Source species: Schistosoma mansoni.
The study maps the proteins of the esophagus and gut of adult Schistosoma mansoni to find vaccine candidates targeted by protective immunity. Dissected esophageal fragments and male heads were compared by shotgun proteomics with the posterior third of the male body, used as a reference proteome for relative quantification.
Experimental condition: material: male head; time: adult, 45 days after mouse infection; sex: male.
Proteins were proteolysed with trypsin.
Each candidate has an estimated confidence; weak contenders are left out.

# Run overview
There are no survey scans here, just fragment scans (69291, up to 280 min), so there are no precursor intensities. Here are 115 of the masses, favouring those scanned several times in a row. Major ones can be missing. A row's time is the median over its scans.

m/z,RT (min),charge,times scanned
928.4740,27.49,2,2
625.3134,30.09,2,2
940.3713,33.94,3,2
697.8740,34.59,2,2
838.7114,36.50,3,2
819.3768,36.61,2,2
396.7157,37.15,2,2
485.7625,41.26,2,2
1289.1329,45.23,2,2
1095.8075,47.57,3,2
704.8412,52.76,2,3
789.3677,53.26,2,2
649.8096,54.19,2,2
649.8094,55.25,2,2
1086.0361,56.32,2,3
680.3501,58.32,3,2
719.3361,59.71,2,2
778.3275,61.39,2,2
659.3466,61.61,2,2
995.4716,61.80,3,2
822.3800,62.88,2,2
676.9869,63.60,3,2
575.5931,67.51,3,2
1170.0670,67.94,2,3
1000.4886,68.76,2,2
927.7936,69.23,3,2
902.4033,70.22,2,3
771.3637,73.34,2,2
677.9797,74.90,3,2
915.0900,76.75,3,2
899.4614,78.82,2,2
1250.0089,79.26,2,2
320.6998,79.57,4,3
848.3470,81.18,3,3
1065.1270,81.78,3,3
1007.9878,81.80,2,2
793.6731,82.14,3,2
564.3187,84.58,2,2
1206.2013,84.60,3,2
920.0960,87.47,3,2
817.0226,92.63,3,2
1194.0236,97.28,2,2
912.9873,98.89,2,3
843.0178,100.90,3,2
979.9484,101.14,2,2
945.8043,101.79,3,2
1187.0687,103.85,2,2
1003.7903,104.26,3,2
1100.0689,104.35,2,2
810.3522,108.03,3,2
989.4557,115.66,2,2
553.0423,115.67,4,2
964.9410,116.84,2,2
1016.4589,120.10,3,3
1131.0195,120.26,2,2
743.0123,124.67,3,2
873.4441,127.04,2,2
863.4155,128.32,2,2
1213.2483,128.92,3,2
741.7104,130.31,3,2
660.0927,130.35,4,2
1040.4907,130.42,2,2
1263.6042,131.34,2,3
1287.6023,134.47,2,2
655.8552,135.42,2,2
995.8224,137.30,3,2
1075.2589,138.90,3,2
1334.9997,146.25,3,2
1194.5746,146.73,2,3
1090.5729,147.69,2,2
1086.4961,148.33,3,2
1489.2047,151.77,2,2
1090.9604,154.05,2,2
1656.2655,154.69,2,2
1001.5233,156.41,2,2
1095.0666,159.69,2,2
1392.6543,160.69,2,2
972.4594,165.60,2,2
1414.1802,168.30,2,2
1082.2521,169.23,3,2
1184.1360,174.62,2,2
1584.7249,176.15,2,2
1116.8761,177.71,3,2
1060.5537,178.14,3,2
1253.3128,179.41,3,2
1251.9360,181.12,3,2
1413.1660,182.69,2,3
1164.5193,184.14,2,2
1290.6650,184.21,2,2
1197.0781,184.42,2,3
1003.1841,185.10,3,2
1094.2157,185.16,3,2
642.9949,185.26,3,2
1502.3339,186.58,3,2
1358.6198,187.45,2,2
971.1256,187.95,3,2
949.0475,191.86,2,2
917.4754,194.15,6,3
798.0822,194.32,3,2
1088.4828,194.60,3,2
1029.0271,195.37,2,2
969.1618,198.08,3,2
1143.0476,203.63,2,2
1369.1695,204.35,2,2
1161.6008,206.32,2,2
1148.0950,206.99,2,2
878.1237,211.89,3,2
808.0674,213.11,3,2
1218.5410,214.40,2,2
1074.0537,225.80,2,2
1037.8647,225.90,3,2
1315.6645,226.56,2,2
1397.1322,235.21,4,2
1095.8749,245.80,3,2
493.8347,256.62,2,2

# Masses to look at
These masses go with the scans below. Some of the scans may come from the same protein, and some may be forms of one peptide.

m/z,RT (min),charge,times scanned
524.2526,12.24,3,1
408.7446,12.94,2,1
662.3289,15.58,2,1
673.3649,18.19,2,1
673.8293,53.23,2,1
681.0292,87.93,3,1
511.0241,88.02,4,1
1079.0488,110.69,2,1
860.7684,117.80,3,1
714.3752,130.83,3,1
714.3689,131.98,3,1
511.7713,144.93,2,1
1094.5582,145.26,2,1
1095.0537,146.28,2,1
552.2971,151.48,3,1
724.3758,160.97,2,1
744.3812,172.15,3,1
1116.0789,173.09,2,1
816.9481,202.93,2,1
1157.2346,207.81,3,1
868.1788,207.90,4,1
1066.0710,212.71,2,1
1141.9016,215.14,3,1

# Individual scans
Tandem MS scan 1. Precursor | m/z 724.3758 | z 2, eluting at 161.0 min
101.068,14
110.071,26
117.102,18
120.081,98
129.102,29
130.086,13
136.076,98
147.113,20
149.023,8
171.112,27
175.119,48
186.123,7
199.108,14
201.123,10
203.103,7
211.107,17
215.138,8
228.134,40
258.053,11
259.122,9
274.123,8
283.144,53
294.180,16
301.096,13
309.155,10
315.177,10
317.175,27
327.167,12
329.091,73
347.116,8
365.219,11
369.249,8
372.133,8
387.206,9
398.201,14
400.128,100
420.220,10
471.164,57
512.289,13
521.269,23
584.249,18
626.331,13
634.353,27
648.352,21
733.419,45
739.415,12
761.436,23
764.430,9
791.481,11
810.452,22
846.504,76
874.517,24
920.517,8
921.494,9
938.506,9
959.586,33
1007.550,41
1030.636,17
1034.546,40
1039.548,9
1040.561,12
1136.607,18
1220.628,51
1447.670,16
Fragment assignments: [(175.119, "y1 +R"), (648.352, "y5"), (761.436, "y6 +I"), (874.517, "y7 +L"), (1034.546, "y8 +C[+57.0215]"), (1220.628, "y9 +W"), (228.134, "b2 +VQ"), (211.107, "b2-NH3")]
Top candidate: VQWC[+57.0215]LIC[+57.0215]IISR (90%)

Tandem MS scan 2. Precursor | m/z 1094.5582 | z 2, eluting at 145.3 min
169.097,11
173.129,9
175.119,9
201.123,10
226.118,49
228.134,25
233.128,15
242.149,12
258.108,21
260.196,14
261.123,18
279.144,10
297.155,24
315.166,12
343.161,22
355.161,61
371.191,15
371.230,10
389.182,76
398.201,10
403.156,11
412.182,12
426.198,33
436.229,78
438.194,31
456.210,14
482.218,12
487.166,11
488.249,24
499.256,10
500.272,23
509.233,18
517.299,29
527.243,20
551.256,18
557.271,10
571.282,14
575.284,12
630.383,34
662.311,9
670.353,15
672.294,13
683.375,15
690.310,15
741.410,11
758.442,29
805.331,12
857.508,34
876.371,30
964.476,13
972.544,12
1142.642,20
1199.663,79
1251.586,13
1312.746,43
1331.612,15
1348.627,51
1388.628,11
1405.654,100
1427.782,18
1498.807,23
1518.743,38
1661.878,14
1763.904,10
Fragment assignments: [(260.196, "y2 +IK"), (517.299, "y4 +QE"), (630.383, "y5 +I"), (758.442, "y6 +Q"), (857.508, "y7 +V"), (972.544, "y8 +D"), (1142.642, "y10 +GL"), (1199.663, "y11 +G"), (1312.746, "y12 +I"), (1427.782, "y13 +D"), (1498.807, "y14 +A"), (1661.878, "y15 +Y"), (169.097, "b2 +AP"), (297.155, "b3 +Q"), (426.198, "b4 +E"), (527.243, "b5 +T"), (690.310, "b6 +Y"), (876.371, "b8 +AD"), (1331.612, "b13"), (371.230, "y3-H2O"), (500.272, "y4-NH3"), (741.410, "y6-NH3"), (279.144, "b3-H2O"), (509.233, "b5-H2O"), (672.294, "b6-H2O"), (398.201, "a4"), (662.311, "a6"), (228.134, "int IGG"), (343.161, "int DVQ"), (355.161, "int PQE"), (371.191, "int IQE"), (456.210, "int PQET")]
Top candidate: APQETYADIGGLDVQIQEIK (99%)

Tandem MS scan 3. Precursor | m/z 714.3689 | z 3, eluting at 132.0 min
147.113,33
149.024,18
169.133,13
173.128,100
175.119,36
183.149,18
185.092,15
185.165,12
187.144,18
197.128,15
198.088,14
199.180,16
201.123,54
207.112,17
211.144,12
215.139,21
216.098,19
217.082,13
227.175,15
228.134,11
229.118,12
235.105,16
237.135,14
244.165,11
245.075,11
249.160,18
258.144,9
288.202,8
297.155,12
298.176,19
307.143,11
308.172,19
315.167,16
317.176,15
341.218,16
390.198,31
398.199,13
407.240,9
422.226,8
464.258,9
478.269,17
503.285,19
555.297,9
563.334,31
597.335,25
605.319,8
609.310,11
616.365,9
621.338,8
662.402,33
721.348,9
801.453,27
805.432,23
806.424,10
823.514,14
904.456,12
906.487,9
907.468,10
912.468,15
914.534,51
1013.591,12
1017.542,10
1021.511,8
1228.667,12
Fragment assignments: [(147.113, "y1 +K"), (478.269, "y4 +TVM"), (805.432, "y7 +PMV"), (1021.511, "y9 +TD"), (237.135, "b2 +VH"), (308.172, "b3 +A"), (407.240, "b4 +V"), (563.334, "b6 +VG"), (662.402, "b7 +V")]
Top candidate: VHAVVGVLTDETDPMVTVMK (90%)

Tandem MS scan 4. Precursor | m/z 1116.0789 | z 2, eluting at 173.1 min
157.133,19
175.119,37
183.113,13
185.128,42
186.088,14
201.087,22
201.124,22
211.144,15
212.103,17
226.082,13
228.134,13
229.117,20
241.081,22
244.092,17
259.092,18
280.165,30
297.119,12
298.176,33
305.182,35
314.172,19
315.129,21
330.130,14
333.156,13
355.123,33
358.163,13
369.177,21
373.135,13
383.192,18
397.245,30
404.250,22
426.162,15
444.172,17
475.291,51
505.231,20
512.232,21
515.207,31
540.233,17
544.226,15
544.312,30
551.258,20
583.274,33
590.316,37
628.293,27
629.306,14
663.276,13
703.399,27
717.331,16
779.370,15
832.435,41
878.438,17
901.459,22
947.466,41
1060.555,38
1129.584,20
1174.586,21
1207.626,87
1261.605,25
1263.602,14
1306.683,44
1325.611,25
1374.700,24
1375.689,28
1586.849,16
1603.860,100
Fragment assignments: [(305.182, "y3 +GTK"), (404.250, "y4 +V"), (475.291, "y5 +A"), (590.316, "y6 +D"), (703.399, "y7 +I"), (832.435, "y8 +E"), (947.466, "y9 +D"), (1060.555, "y10 +I"), (1207.626, "y11 +F"), (1306.683, "y12 +V"), (1603.860, "y15 +PSI"), (185.128, "b2 +LA"), (314.172, "b3 +E"), (628.293, "b6 +ENA"), (1586.849, "y15-NH3"), (540.233, "b5-NH3"), (157.133, "a2"), (183.113, "int SI-H2O"), (186.088, "int NA"), (201.087, "int AE"), (201.124, "int SI"), (226.082, "int EN-H2O"), (228.134, "int AVG"), (229.117, "int ID"), (241.081, "int EE-H2O"), (244.092, "int EN"), (259.092, "int EE"), (280.165, "int PSI-H2O"), (297.119, "int ENA-H2O"), (298.176, "int PSI"), (315.129, "int ENA"), (330.130, "int AEE"), (355.123, "int EEN-H2O"), (358.163, "int IDE"), (373.135, "int EEN"), (397.245, "int PSIV"), (444.172, "int AEEN"), (505.231, "int FIDE"), (544.312, "int PSIVF")]
Top candidate: LAEENAPSIVFIDEIDAVGTK (99%)

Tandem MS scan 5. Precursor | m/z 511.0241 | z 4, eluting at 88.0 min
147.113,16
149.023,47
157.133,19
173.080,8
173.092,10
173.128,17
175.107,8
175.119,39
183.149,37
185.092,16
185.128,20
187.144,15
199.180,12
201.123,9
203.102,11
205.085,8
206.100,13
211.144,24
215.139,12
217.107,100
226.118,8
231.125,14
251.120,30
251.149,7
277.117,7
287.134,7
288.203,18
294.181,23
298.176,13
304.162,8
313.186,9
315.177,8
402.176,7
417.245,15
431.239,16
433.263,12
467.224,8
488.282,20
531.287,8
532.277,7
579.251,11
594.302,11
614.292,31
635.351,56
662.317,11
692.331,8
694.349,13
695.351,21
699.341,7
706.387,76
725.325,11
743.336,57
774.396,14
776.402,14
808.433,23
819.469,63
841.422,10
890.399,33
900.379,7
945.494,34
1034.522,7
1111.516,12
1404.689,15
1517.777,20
Fragment assignments: [(147.113, "y1 +K"), (294.181, "y2 +F"), (431.239, "y3 +H"), (594.302, "y4 +Y"), (695.351, "y5 +T"), (808.433, "y6 +L"), (945.494, "y7 +H"), (1404.689, "y11"), (1517.777, "y12 +L"), (185.128, "b2 +IA"), (157.133, "a2")]
Top candidate: IAEPLLTDDKHLTYHFK (99%)

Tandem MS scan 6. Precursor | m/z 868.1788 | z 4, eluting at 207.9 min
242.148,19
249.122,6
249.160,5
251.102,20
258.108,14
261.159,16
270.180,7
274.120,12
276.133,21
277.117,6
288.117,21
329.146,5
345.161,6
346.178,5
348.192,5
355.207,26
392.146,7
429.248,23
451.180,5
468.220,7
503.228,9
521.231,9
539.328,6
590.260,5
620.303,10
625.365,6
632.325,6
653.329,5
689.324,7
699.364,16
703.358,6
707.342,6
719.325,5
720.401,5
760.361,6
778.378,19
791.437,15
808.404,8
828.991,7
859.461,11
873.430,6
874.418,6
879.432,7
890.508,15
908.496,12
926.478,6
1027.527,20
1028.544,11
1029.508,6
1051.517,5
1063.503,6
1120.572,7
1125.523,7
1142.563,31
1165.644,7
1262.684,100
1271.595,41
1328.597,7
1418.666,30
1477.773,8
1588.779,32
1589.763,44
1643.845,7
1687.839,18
Fragment assignments: [(355.207, "y3 +HAK"), (539.328, "y5 +AI"), (699.364, "y6 +C[+57.0215]"), (926.478, "y8 +NL"), (1027.527, "y9 +T"), (1142.563, "y10 +D"), (1271.595, "y11 +E"), (1418.666, "y12 +F"), (1588.779, "y14 +GL"), (1687.839, "y15 +V"), (276.133, "b2 +FQ"), (521.231, "b5 +SSA"), (620.303, "b6 +V"), (707.342, "b7 +S"), (778.378, "b8 +A"), (1125.523, "y10-NH3"), (345.161, "b3-H2O"), (503.228, "b5-H2O"), (689.324, "b7-H2O"), (760.361, "b8-H2O"), (873.430, "b9-H2O"), (874.418, "b9-NH3"), (242.148, "int LQ"), (249.122, "int FE-CO"), (258.108, "int QE"), (261.159, "int LF"), (270.180, "int LVG"), (274.120, "int LC[+57.0215]"), (277.117, "int FE"), (288.117, "int EAS"), (329.146, "int QEA"), (348.192, "int AYL"), (392.146, "int FED"), (451.180, "int SEAY")]
Top candidate: FQSSAVSALQEASEAYLVGLFEDTNLC[+57.0215]AIHAK (90%)

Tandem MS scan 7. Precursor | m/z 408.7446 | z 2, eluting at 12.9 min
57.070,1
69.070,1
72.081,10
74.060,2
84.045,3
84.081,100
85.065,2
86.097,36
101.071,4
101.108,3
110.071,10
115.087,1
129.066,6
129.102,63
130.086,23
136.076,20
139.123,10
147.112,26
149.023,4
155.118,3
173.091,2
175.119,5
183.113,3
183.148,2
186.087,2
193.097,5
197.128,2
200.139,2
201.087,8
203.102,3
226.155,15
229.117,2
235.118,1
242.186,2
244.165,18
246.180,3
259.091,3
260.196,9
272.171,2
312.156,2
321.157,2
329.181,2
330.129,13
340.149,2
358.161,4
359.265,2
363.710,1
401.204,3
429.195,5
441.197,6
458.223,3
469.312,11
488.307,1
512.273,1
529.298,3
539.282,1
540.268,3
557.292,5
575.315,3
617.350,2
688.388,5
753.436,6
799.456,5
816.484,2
Fragment assignments: [(147.112, "y1 +K"), (260.196, "y2 +I"), (359.265, "y3 +V"), (488.307, "y4 +E"), (617.350, "y5 +E"), (688.388, "y6 +A"), (200.139, "b2 +KA"), (329.181, "b3 +E"), (458.223, "b4 +E"), (557.292, "b5 +V"), (129.102, "y1-H2O"), (130.086, "y1-NH3"), (242.186, "y2-H2O"), (183.113, "b2-NH3"), (312.156, "b3-NH3"), (441.197, "b4-NH3"), (539.282, "b5-H2O"), (540.268, "b5-NH3"), (101.108, "a1"), (529.298, "a5"), (816.484, "p"), (330.129, "int AEE"), (340.149, "int EEV-H2O"), (358.161, "int EEV"), (429.195, "int AEEV"), (72.081, "imm. V"), (84.045, "imm. E-H2O"), (84.081, "imm. K-NH3"), (86.097, "imm. L/I")]
Top candidate: KAEEVIK (98%)

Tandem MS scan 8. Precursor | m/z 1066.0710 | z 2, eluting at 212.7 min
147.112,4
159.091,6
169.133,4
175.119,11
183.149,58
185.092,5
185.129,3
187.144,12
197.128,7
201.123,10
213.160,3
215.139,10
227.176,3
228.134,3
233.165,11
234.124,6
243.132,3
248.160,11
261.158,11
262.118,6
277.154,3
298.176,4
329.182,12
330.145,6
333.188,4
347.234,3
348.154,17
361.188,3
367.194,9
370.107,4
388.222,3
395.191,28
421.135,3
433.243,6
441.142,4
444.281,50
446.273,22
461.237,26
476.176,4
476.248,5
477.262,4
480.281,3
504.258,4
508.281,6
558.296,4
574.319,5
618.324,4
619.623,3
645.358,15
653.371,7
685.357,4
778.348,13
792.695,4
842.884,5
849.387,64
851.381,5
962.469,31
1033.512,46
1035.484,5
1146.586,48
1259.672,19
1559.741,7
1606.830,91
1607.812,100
Fragment assignments: [(175.119, "y1 +R"), (333.188, "y3 +AS"), (446.273, "y4 +L"), (618.324, "y6 +GD"), (778.348, "y7 +C[+57.0215]"), (849.387, "y8 +A"), (962.469, "y9 +I"), (1033.512, "y10 +A"), (1146.586, "y11 +I"), (1259.672, "y12 +L"), (1606.830, "y15 +PSY"), (395.191, "b4-NH3"), (508.281, "b5-NH3"), (169.133, "int VP-CO"), (185.092, "int PS"), (185.129, "int IA"), (197.128, "int VP"), (227.176, "int LI"), (277.154, "int YL"), (298.176, "int IPS"), (330.145, "int PSY-H2O"), (348.154, "int PSY"), (461.237, "int IPSY"), (574.319, "int PSYLI"), (645.358, "int PSYLIA")]
Top candidate: QSVPIPSYLIAIAC[+57.0215]GDLASR (90%)

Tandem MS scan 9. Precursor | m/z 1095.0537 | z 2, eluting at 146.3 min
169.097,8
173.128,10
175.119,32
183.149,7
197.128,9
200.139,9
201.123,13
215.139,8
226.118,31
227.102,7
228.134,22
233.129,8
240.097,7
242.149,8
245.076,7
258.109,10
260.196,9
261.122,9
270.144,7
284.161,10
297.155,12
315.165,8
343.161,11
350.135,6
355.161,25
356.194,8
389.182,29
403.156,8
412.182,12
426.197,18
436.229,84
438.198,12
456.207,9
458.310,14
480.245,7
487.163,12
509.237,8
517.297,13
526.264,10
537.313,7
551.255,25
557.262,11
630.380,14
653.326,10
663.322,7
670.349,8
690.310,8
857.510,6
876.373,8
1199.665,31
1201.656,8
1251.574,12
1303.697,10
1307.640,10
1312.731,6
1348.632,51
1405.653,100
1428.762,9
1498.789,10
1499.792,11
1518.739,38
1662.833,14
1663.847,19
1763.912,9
Fragment assignments: no assignments
Top candidate: unidentified

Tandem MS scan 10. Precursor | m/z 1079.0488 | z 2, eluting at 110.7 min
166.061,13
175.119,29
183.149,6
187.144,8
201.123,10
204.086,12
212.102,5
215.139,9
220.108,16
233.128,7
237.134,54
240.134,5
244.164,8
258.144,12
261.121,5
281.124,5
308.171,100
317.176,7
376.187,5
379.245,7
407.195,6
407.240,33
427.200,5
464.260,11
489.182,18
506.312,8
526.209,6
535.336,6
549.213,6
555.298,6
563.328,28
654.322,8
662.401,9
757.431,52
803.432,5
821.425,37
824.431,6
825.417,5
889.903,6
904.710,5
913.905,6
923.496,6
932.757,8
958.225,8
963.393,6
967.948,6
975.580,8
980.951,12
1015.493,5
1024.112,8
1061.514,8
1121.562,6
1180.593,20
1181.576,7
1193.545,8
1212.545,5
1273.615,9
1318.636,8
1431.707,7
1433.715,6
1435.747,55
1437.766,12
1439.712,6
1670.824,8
Compared with scan 3, the neutral mass is about 16.00 Da heavier. The peaks in common include that scan's b2, b3, b4, b6 and b7. Moved by the same mass: scan 3's y7 to 821.425.
Fragment assignments: [(821.425, "y7"), (237.134, "b2 +VH"), (308.171, "b3 +A"), (407.240, "b4 +V"), (506.312, "b5 +V"), (563.328, "b6 +G"), (662.401, "b7 +V"), (1433.715, "b14"), (376.187, "y3-NH3"), (757.431, "y7-CH4SO"), (1431.707, "y13-CH4SO"), (379.245, "a4"), (535.336, "a6")]
Top candidate: VHAVVGVLTDETDPMVTVM[+15.9949]K (60%); else VHAVVGVLTDETDPM[+15.9949]VTVMK (30%)
Too few site-determining ions to place the modification firmly.

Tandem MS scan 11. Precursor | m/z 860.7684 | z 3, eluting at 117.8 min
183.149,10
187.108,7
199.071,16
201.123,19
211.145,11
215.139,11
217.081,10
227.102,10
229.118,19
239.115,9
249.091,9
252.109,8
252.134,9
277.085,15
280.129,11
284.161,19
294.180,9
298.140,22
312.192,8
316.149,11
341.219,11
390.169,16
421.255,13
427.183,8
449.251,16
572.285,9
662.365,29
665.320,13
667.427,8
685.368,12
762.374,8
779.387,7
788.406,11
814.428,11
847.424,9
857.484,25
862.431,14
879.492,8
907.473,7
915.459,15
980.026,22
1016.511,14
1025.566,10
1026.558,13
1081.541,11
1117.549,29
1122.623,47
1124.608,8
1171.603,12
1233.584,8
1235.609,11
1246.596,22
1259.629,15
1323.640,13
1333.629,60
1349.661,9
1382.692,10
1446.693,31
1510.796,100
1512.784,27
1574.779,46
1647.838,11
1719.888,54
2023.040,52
Fragment assignments: [(341.219, "y3 +PPK"), (667.427, "y6 +GIR"), (1235.609, "y10"), (1574.779, "y13 +PEL"), (2023.040, "y17"), (217.081, "b2 +ES"), (316.149, "b3 +V"), (1171.603, "y10-CH4SO"), (1510.796, "y13-CH4SO"), (779.387, "y13-NH3++"), (847.424, "y14-H2O++"), (199.071, "b2-H2O"), (298.140, "b3-H2O"), (427.183, "b4-H2O")]
Top candidate: ESVELPLTHPELYEEM[+15.9949]GIRPPK (90%)

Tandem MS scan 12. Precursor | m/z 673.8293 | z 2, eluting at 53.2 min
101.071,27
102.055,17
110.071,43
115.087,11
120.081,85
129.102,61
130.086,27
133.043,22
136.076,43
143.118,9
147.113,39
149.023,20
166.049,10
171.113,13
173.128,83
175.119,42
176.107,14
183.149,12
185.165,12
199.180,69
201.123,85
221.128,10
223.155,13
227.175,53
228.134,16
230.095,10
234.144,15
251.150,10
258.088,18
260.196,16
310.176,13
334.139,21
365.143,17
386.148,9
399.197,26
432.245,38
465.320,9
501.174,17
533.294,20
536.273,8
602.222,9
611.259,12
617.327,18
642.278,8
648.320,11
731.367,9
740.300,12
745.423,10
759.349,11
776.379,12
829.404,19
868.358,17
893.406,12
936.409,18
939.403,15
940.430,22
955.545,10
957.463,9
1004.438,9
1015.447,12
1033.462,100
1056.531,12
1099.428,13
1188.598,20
Fragment assignments: [(147.113, "y1 +K"), (234.144, "y2 +S"), (432.245, "y4 +PT"), (533.294, "y5 +T"), (648.320, "y6 +D"), (776.379, "y7 +Q"), (936.409, "y8 +C[+57.0215]"), (1033.462, "y9 +P"), (201.123, "b2 +SL"), (129.102, "y1-H2O"), (130.086, "y1-NH3"), (759.349, "y7-NH3"), (1015.447, "y9-H2O"), (173.128, "a2"), (386.148, "int PC[+57.0215]Q"), (501.174, "int PC[+57.0215]QD"), (602.222, "int PC[+57.0215]QDT"), (101.071, "imm. Q"), (133.043, "imm. C(cam)")]
Top candidate: SLLPC[+57.0215]QDTPTSK (90%)

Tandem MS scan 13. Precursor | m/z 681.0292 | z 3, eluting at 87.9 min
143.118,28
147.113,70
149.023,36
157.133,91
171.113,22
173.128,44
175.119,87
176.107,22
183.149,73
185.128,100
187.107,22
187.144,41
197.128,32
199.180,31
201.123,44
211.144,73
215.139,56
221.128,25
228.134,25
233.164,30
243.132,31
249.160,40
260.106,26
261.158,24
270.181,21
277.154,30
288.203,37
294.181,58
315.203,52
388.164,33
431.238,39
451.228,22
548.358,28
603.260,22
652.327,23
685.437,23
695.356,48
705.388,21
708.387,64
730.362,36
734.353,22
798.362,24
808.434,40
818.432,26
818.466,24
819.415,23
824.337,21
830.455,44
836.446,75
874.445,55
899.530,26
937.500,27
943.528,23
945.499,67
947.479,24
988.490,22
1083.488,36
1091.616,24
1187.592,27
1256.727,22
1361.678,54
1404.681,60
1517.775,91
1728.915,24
Same neutral mass as scan 5, in a different charge state and at about the same time. Recurring here: that scan's y1, y2, y3, y5, y6, y7, y11 and y12.
Fragment assignments: [(147.113, "y1 +K"), (294.181, "y2 +F"), (431.238, "y3 +H"), (695.356, "y5 +TY"), (808.434, "y6 +L"), (945.499, "y7 +H"), (652.327, "y10++ +DDK"), (1404.681, "y11 +T"), (1517.775, "y12 +L"), (185.128, "b2 +IA"), (874.445, "b15++"), (277.154, "y2-NH3"), (157.133, "a2")]
Top candidate: IAEPLLTDDKHLTYHFK (99%)

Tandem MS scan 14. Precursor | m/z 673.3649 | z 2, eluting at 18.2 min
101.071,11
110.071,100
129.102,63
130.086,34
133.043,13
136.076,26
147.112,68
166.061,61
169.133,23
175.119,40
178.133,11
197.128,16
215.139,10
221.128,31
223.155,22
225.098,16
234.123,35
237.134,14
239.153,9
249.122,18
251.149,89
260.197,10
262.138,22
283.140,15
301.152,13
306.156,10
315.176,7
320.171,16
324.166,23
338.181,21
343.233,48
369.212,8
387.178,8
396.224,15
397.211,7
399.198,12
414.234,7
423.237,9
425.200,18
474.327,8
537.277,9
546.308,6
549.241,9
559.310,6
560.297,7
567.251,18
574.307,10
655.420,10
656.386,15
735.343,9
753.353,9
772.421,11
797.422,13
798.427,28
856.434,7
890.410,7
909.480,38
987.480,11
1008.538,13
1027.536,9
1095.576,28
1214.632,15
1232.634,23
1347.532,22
Fragment assignments: [(147.112, "y1 +K"), (343.233, "y3 +PV"), (559.310, "y5 +SE"), (772.421, "y7 +VN"), (909.480, "y8 +H"), (1008.538, "y9 +V"), (1095.576, "y10 +S"), (1232.634, "y11 +H"), (251.149, "b2 +IH"), (338.181, "b3 +S"), (574.307, "b5 +VH"), (129.102, "y1-H2O"), (130.086, "y1-NH3"), (1214.632, "y11-H2O"), (320.171, "b3-H2O"), (856.434, "b8-H2O"), (223.155, "a2"), (169.133, "int PV-CO"), (197.128, "int PV"), (225.098, "int HS"), (237.134, "int VH"), (283.140, "int VNS-H2O"), (301.152, "int VNS"), (306.156, "int HSV-H2O"), (324.166, "int HSV"), (423.237, "int SVHV"), (110.071, "imm. H")]
Top candidate: IHSVHVNSEPVK (99%)

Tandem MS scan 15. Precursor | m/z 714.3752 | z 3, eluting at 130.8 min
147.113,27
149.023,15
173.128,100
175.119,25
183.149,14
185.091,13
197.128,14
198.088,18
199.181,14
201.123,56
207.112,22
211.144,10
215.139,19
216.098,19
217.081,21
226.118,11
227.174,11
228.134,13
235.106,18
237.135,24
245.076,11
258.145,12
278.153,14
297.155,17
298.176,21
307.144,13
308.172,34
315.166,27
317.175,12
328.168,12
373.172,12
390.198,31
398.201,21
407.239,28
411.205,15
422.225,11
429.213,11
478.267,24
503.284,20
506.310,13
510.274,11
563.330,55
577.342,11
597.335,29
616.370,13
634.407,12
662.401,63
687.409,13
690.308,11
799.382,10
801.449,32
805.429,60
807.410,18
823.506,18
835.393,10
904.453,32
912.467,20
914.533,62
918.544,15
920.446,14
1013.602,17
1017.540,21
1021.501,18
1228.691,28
The same precursor as scan 3. Recurring here: that scan's b3, b4, b6, b7, y1, y4, y7 and y9.
Fragment assignments: [(147.113, "y1 +K"), (278.153, "y2 +M"), (478.267, "y4 +TV"), (577.342, "y5 +V"), (805.429, "y7 +PM"), (920.446, "y8 +D"), (1021.501, "y9 +T"), (237.135, "b2 +VH"), (308.172, "b3 +A"), (407.239, "b4 +V"), (506.310, "b5 +V"), (563.330, "b6 +G"), (662.401, "b7 +V"), (634.407, "a7"), (328.168, "int PMV"), (429.213, "int PMVT")]
Top candidate: VHAVVGVLTDETDPMVTVMK (90%)

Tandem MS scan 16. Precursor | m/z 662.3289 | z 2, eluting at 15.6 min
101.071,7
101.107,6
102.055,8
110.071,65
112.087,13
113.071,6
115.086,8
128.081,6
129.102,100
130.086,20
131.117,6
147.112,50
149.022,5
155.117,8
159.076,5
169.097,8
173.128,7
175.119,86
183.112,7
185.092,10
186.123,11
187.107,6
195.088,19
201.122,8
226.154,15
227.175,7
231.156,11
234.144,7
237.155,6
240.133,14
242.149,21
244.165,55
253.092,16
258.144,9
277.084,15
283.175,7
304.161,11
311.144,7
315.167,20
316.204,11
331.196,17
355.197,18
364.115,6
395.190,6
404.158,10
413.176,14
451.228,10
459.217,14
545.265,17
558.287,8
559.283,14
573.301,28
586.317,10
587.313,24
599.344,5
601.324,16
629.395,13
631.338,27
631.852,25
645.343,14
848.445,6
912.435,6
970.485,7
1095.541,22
Fragment assignments: [(147.112, "y1 +K"), (244.165, "y2 +P"), (601.324, "y5 +IDE"), (1095.541, "y9"), (129.102, "y1-H2O"), (130.086, "y1-NH3"), (226.154, "y2-H2O"), (355.197, "y3-H2O"), (201.122, "a2"), (101.107, "imm. K"), (102.055, "imm. E"), (110.071, "imm. H")]
Top candidate: LDHDNKIDEPK (90%)

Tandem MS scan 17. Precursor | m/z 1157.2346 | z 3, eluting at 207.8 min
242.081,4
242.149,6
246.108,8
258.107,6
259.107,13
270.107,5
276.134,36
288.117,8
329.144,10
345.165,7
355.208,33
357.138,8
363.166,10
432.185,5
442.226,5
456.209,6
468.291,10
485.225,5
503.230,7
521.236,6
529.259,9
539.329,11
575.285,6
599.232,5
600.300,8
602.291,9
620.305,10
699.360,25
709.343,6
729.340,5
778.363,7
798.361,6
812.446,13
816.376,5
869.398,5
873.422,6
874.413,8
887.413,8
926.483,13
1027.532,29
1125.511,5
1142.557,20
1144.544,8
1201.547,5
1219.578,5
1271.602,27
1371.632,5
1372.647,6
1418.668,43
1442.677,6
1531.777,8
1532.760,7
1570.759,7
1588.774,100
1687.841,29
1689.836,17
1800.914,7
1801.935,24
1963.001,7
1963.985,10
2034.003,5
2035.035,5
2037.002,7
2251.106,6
The same neutral mass as scan 6, at another charge and at about the same time. Shared peaks include that scan's y6, y8, y9, y10, y11, y12, y14 and y15.
Fragment assignments: [(355.208, "y3 +HAK"), (468.291, "y4 +I"), (539.329, "y5 +A"), (699.360, "y6 +C[+57.0215]"), (812.446, "y7 +L"), (926.483, "y8 +N"), (1027.532, "y9 +T"), (1142.557, "y10 +D"), (1271.602, "y11 +E"), (1418.668, "y12 +F"), (1588.774, "y14 +GL"), (1687.841, "y15 +V"), (1800.914, "y16 +L"), (1963.985, "y17 +Y"), (2035.035, "y18 +A"), (2251.106, "y20 +SE"), (276.134, "b2 +FQ"), (363.166, "b3 +S"), (521.236, "b5 +SA"), (620.305, "b6 +V"), (778.363, "b8 +SA"), (1570.759, "y14-H2O"), (259.107, "b2-NH3"), (432.185, "b4-H2O"), (602.291, "b6-H2O"), (2034.003, "b20-H2O"), (242.149, "int LQ"), (246.108, "int SSA"), (258.107, "int QE"), (270.107, "int EAS-H2O"), (288.117, "int EAS"), (329.144, "int QEA"), (442.226, "int ALQE")]
Top candidate: FQSSAVSALQEASEAYLVGLFEDTNLC[+57.0215]AIHAK (99%)

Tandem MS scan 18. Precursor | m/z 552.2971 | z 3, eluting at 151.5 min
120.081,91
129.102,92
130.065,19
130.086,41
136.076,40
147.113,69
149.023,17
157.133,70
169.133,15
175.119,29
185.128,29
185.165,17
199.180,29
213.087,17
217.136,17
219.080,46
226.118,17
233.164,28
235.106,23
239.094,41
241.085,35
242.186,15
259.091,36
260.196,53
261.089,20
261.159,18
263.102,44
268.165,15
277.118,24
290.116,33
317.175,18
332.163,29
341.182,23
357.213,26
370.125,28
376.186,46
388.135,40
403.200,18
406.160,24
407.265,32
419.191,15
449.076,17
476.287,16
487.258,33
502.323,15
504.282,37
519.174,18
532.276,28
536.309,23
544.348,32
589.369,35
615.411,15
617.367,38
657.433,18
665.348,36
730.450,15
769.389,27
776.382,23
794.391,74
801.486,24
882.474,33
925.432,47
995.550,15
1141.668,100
Fragment assignments: [(147.113, "y1 +K"), (260.196, "y2 +I"), (407.265, "y3 +F"), (536.309, "y4 +E"), (665.348, "y5 +E"), (794.391, "y6 +E"), (925.432, "y7 +M"), (242.186, "b2 +IK"), (357.213, "b3 +D"), (504.282, "b4 +F"), (617.367, "b5 +L"), (730.450, "b6 +L"), (129.102, "y1-H2O"), (130.086, "y1-NH3"), (776.382, "y6-H2O"), (487.258, "b4-NH3"), (476.287, "a4"), (589.369, "a5"), (370.125, "int EEE-H2O"), (376.186, "int DFL"), (388.135, "int EEE"), (406.160, "int EEF"), (519.174, "int MEEE"), (120.081, "imm. F")]
Top candidate: IKDFLLMEEEFIK (99%)
Apparently also in the isolation window: LAM[+15.9949]AIPDKWIELLK, charge 3, m/z 552.98; its peaks: b2 185.128, b3 332.163, b4 403.200, y4 502.323, y5 615.411, y6 801.486, y9 1141.668

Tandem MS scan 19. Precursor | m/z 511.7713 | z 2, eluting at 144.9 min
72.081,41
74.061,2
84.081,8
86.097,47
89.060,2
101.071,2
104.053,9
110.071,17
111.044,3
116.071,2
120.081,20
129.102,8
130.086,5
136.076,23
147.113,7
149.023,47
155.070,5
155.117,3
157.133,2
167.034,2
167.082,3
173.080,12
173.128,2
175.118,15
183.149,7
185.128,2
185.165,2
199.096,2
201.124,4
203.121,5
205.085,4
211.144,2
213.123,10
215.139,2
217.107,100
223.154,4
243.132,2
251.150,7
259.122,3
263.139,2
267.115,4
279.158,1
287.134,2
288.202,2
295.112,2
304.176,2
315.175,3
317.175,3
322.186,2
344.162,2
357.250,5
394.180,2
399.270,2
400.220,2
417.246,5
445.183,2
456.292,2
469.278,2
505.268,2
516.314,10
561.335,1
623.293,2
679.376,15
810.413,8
Fragment assignments: [(175.118, "y1 +R"), (417.246, "y3 +LE"), (516.314, "y4 +V"), (679.376, "y5 +Y"), (810.413, "y6 +M"), (213.123, "b2 +[+42.0106]-AV"), (344.162, "b3 +M"), (287.134, "y2-NH3"), (400.220, "y3-NH3"), (185.128, "a2"), (394.180, "int VMY"), (505.268, "int YVLE"), (72.081, "imm. V"), (86.097, "imm. L/I"), (104.053, "imm. M"), (136.076, "imm. Y")]
Top candidate: [+42.0106]-AVMYVLER (99%)

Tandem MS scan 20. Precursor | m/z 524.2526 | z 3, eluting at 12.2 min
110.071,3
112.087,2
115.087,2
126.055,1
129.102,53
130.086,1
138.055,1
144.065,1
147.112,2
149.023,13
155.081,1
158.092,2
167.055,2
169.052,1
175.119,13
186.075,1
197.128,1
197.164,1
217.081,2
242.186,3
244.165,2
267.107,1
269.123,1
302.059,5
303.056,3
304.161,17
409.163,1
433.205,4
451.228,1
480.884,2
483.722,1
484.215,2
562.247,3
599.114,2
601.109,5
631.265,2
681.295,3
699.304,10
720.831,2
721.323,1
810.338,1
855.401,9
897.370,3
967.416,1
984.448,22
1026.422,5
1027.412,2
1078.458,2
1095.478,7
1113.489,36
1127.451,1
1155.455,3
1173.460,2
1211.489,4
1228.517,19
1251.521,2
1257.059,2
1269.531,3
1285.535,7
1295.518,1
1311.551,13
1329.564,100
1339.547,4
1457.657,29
Fragment assignments: [(175.119, "y1 +R"), (304.161, "y2 +E"), (433.205, "y3 +E"), (562.247, "y4 +E"), (699.304, "y5 +H"), (855.401, "y6 +R"), (984.448, "y7 +E"), (1113.489, "y8 +E"), (1228.517, "y9 +D"), (1329.564, "y10 +T"), (1457.657, "y11 +K"), (242.186, "b2 +LK"), (158.092, "y1-NH3"), (681.295, "y5-H2O"), (967.416, "y7-NH3"), (483.722, "y7-H2O++"), (484.215, "y7-NH3++"), (1095.478, "y8-H2O"), (1211.489, "y9-NH3"), (1311.551, "y10-H2O"), (217.081, "int TD"), (267.107, "int HE"), (110.071, "imm. H"), (112.087, "imm. R-NH3")]
Top candidate: LKTDEERHEEER (99%)

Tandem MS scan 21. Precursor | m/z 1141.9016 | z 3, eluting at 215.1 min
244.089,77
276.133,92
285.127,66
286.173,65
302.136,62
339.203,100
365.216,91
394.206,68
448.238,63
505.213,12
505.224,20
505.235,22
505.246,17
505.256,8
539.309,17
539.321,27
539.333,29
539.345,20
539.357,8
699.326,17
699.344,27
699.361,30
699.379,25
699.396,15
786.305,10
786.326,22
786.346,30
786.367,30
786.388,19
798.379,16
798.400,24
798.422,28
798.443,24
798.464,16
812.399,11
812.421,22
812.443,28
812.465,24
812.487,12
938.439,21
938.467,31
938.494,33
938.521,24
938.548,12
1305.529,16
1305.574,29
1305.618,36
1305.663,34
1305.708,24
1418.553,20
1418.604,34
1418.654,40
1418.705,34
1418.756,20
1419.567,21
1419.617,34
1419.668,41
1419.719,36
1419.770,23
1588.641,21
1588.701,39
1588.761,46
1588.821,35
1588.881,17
Fragment assignments: [(539.333, "y5"), (699.361, "y6 +C[+57.0215]"), (812.443, "y7 +L"), (1418.654, "y12"), (1588.761, "y14 +GL"), (276.133, "b2 +FQ"), (505.246, "b5 +SAA"), (505.256, "y9-H2O++"), (786.388, "y14-NH3++")]
Top candidate: FQSAAVGALQEASEAYLVGLFEDTNLC[+57.0215]AIHAK (60%); else something else (40%)

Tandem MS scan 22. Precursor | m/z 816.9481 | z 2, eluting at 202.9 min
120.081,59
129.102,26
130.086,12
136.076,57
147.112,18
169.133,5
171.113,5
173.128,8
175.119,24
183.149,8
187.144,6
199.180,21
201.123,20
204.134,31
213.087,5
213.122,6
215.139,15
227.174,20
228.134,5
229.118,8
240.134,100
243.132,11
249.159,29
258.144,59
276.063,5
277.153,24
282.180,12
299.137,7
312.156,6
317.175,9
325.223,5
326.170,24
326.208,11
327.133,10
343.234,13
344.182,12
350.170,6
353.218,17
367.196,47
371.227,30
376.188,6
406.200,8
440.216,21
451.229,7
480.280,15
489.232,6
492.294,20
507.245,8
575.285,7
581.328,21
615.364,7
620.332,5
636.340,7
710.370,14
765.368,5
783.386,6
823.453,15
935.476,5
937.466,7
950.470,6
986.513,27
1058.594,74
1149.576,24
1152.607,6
Fragment assignments: [(147.112, "y1 +K"), (204.134, "y2 +G"), (367.196, "y3 +Y"), (480.280, "y4 +L"), (581.328, "y5 +T"), (710.370, "y6 +E"), (823.453, "y7 +L"), (986.513, "y8 +Y"), (1149.576, "y9 +Y"), (258.144, "b3 +GSL"), (371.227, "b4 +L"), (129.102, "y1-H2O"), (130.086, "y1-NH3"), (350.170, "y3-NH3"), (240.134, "b3-H2O"), (353.218, "b4-H2O"), (343.234, "a4"), (173.128, "int SL-CO"), (187.144, "int TL-CO"), (199.180, "int LL-CO"), (201.123, "int SL"), (215.139, "int TL"), (227.174, "int LL"), (243.132, "int LE"), (249.159, "int LY-CO"), (277.153, "int LY"), (299.137, "int YY-CO"), (326.170, "int LET-H2O"), (327.133, "int YY"), (344.182, "int LET"), (440.216, "int LYY"), (507.245, "int YLET"), (136.076, "imm. Y")]
Top candidate: GSLLLYYLETLYGK (99%)

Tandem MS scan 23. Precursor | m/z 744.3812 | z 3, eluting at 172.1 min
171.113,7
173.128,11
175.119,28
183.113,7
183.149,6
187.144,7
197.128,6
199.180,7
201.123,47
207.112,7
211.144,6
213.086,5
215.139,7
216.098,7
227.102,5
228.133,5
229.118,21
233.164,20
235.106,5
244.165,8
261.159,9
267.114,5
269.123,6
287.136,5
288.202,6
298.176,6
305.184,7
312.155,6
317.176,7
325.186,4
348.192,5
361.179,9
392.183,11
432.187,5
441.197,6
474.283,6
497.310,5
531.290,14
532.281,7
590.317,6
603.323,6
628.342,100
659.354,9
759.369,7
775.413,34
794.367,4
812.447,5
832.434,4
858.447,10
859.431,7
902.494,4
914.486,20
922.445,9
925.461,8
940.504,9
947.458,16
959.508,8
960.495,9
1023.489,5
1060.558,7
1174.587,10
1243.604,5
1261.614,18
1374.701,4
The same neutral mass as scan 4, in a different charge state. Recurring here: that scan's y3, y6, y8, y9 and y10.
Fragment assignments: [(305.184, "y3 +GTK"), (590.317, "y6 +DAV"), (832.434, "y8 +EI"), (947.458, "y9 +D"), (1060.558, "y10 +I"), (959.508, "y18++"), (925.461, "b9"), (794.367, "b8-H2O")]
Top candidate: LAEENAPSIVFIDEIDAVGTK (90%)

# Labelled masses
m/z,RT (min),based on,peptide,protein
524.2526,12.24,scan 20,LKTDEERHEEER,"26S protease regulatory subunit, putative (A0A3Q0KT73)"
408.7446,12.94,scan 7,KAEEVIK,16 kDa calcium-binding protein (A0A5K4F4R6)
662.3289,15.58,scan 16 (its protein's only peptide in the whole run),LDHDNKIDEPK,ethanolamine kinase (A0A3Q0KCM7) (rests on one peptide)
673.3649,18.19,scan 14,IHSVHVNSEPVK,Leukotriene A4 hydrolase (M01 family) (G4M023)
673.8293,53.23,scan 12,SLLPC[+57.0215]QDTPTSK,Leukotriene A4 hydrolase (M01 family) (G4M023)
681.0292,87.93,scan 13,IAEPLLTDDKHLTYHFK,Leukotriene A4 hydrolase (M01 family) (G4M023)
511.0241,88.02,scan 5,IAEPLLTDDKHLTYHFK,Leukotriene A4 hydrolase (M01 family) (G4M023)
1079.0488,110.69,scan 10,VHAVVGVLTDETDPMVTVM[+15.9949]K (site uncertain),"26S protease regulatory subunit, putative (A0A3Q0KT73)"
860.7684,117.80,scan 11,ESVELPLTHPELYEEM[+15.9949]GIRPPK,"26S protease regulatory subunit, putative (A0A3Q0KT73)"
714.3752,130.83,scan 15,VHAVVGVLTDETDPMVTVMK,"26S protease regulatory subunit, putative (A0A3Q0KT73)"
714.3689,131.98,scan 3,VHAVVGVLTDETDPMVTVMK,"26S protease regulatory subunit, putative (A0A3Q0KT73)"
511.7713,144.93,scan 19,[+42.0106]-AVMYVLER,16 kDa calcium-binding protein (A0A5K4F4R6)
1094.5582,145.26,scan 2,APQETYADIGGLDVQIQEIK,"26S protease regulatory subunit, putative (A0A3Q0KT73)"
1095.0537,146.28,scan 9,unassigned,-
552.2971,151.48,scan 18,IKDFLLMEEEFIK,"26S protease regulatory subunit, putative (A0A3Q0KT73)"
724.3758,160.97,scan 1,VQWC[+57.0215]LIC[+57.0215]IISR,Leukotriene A4 hydrolase (M01 family) (G4M023)
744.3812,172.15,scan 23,LAEENAPSIVFIDEIDAVGTK,"26S protease regulatory subunit, putative (A0A3Q0KT73)"
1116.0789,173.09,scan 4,LAEENAPSIVFIDEIDAVGTK,"26S protease regulatory subunit, putative (A0A3Q0KT73)"
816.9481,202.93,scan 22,GSLLLYYLETLYGK,Leukotriene A4 hydrolase (M01 family) (G4M023)
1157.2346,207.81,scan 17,FQSSAVSALQEASEAYLVGLFEDTNLC[+57.0215]AIHAK,a variant or close relative of Histone H3 (C4QJB5)
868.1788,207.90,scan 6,FQSSAVSALQEASEAYLVGLFEDTNLC[+57.0215]AIHAK,a variant or close relative of Histone H3 (C4QJB5)
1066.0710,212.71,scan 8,QSVPIPSYLIAIAC[+57.0215]GDLASR,Leukotriene A4 hydrolase (M01 family) (G4M023)
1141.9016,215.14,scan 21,FQSAAVGALQEASEAYLVGLFEDTNLC[+57.0215]AIHAK (uncertain),"Histone H3 (C4QJB5), if the peptide is right"

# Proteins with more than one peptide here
- Scans 1, 5, 8, 12, 13, 14 and 22: 6 peptides of Leukotriene A4 hydrolase (M01 family) (G4M023). These scans cover residues 63-74, 142-153, 175-211, 385-398 and 537-547 of its 620 residues.
- Scans 2, 3, 4, 10, 11, 15, 18, 20 and 23: 6 peptides of 26S protease regulatory subunit, putative (A0A3Q0KT73). These scans cover residues 64-76, 81-92, 152-171, 175-216 and 269-289 of its 436 residues.
- Scans 7 and 19: 2 peptides of 16 kDa calcium-binding protein (A0A5K4F4R6). These scans cover residues 2-9 and 40-46 of its 143 residues.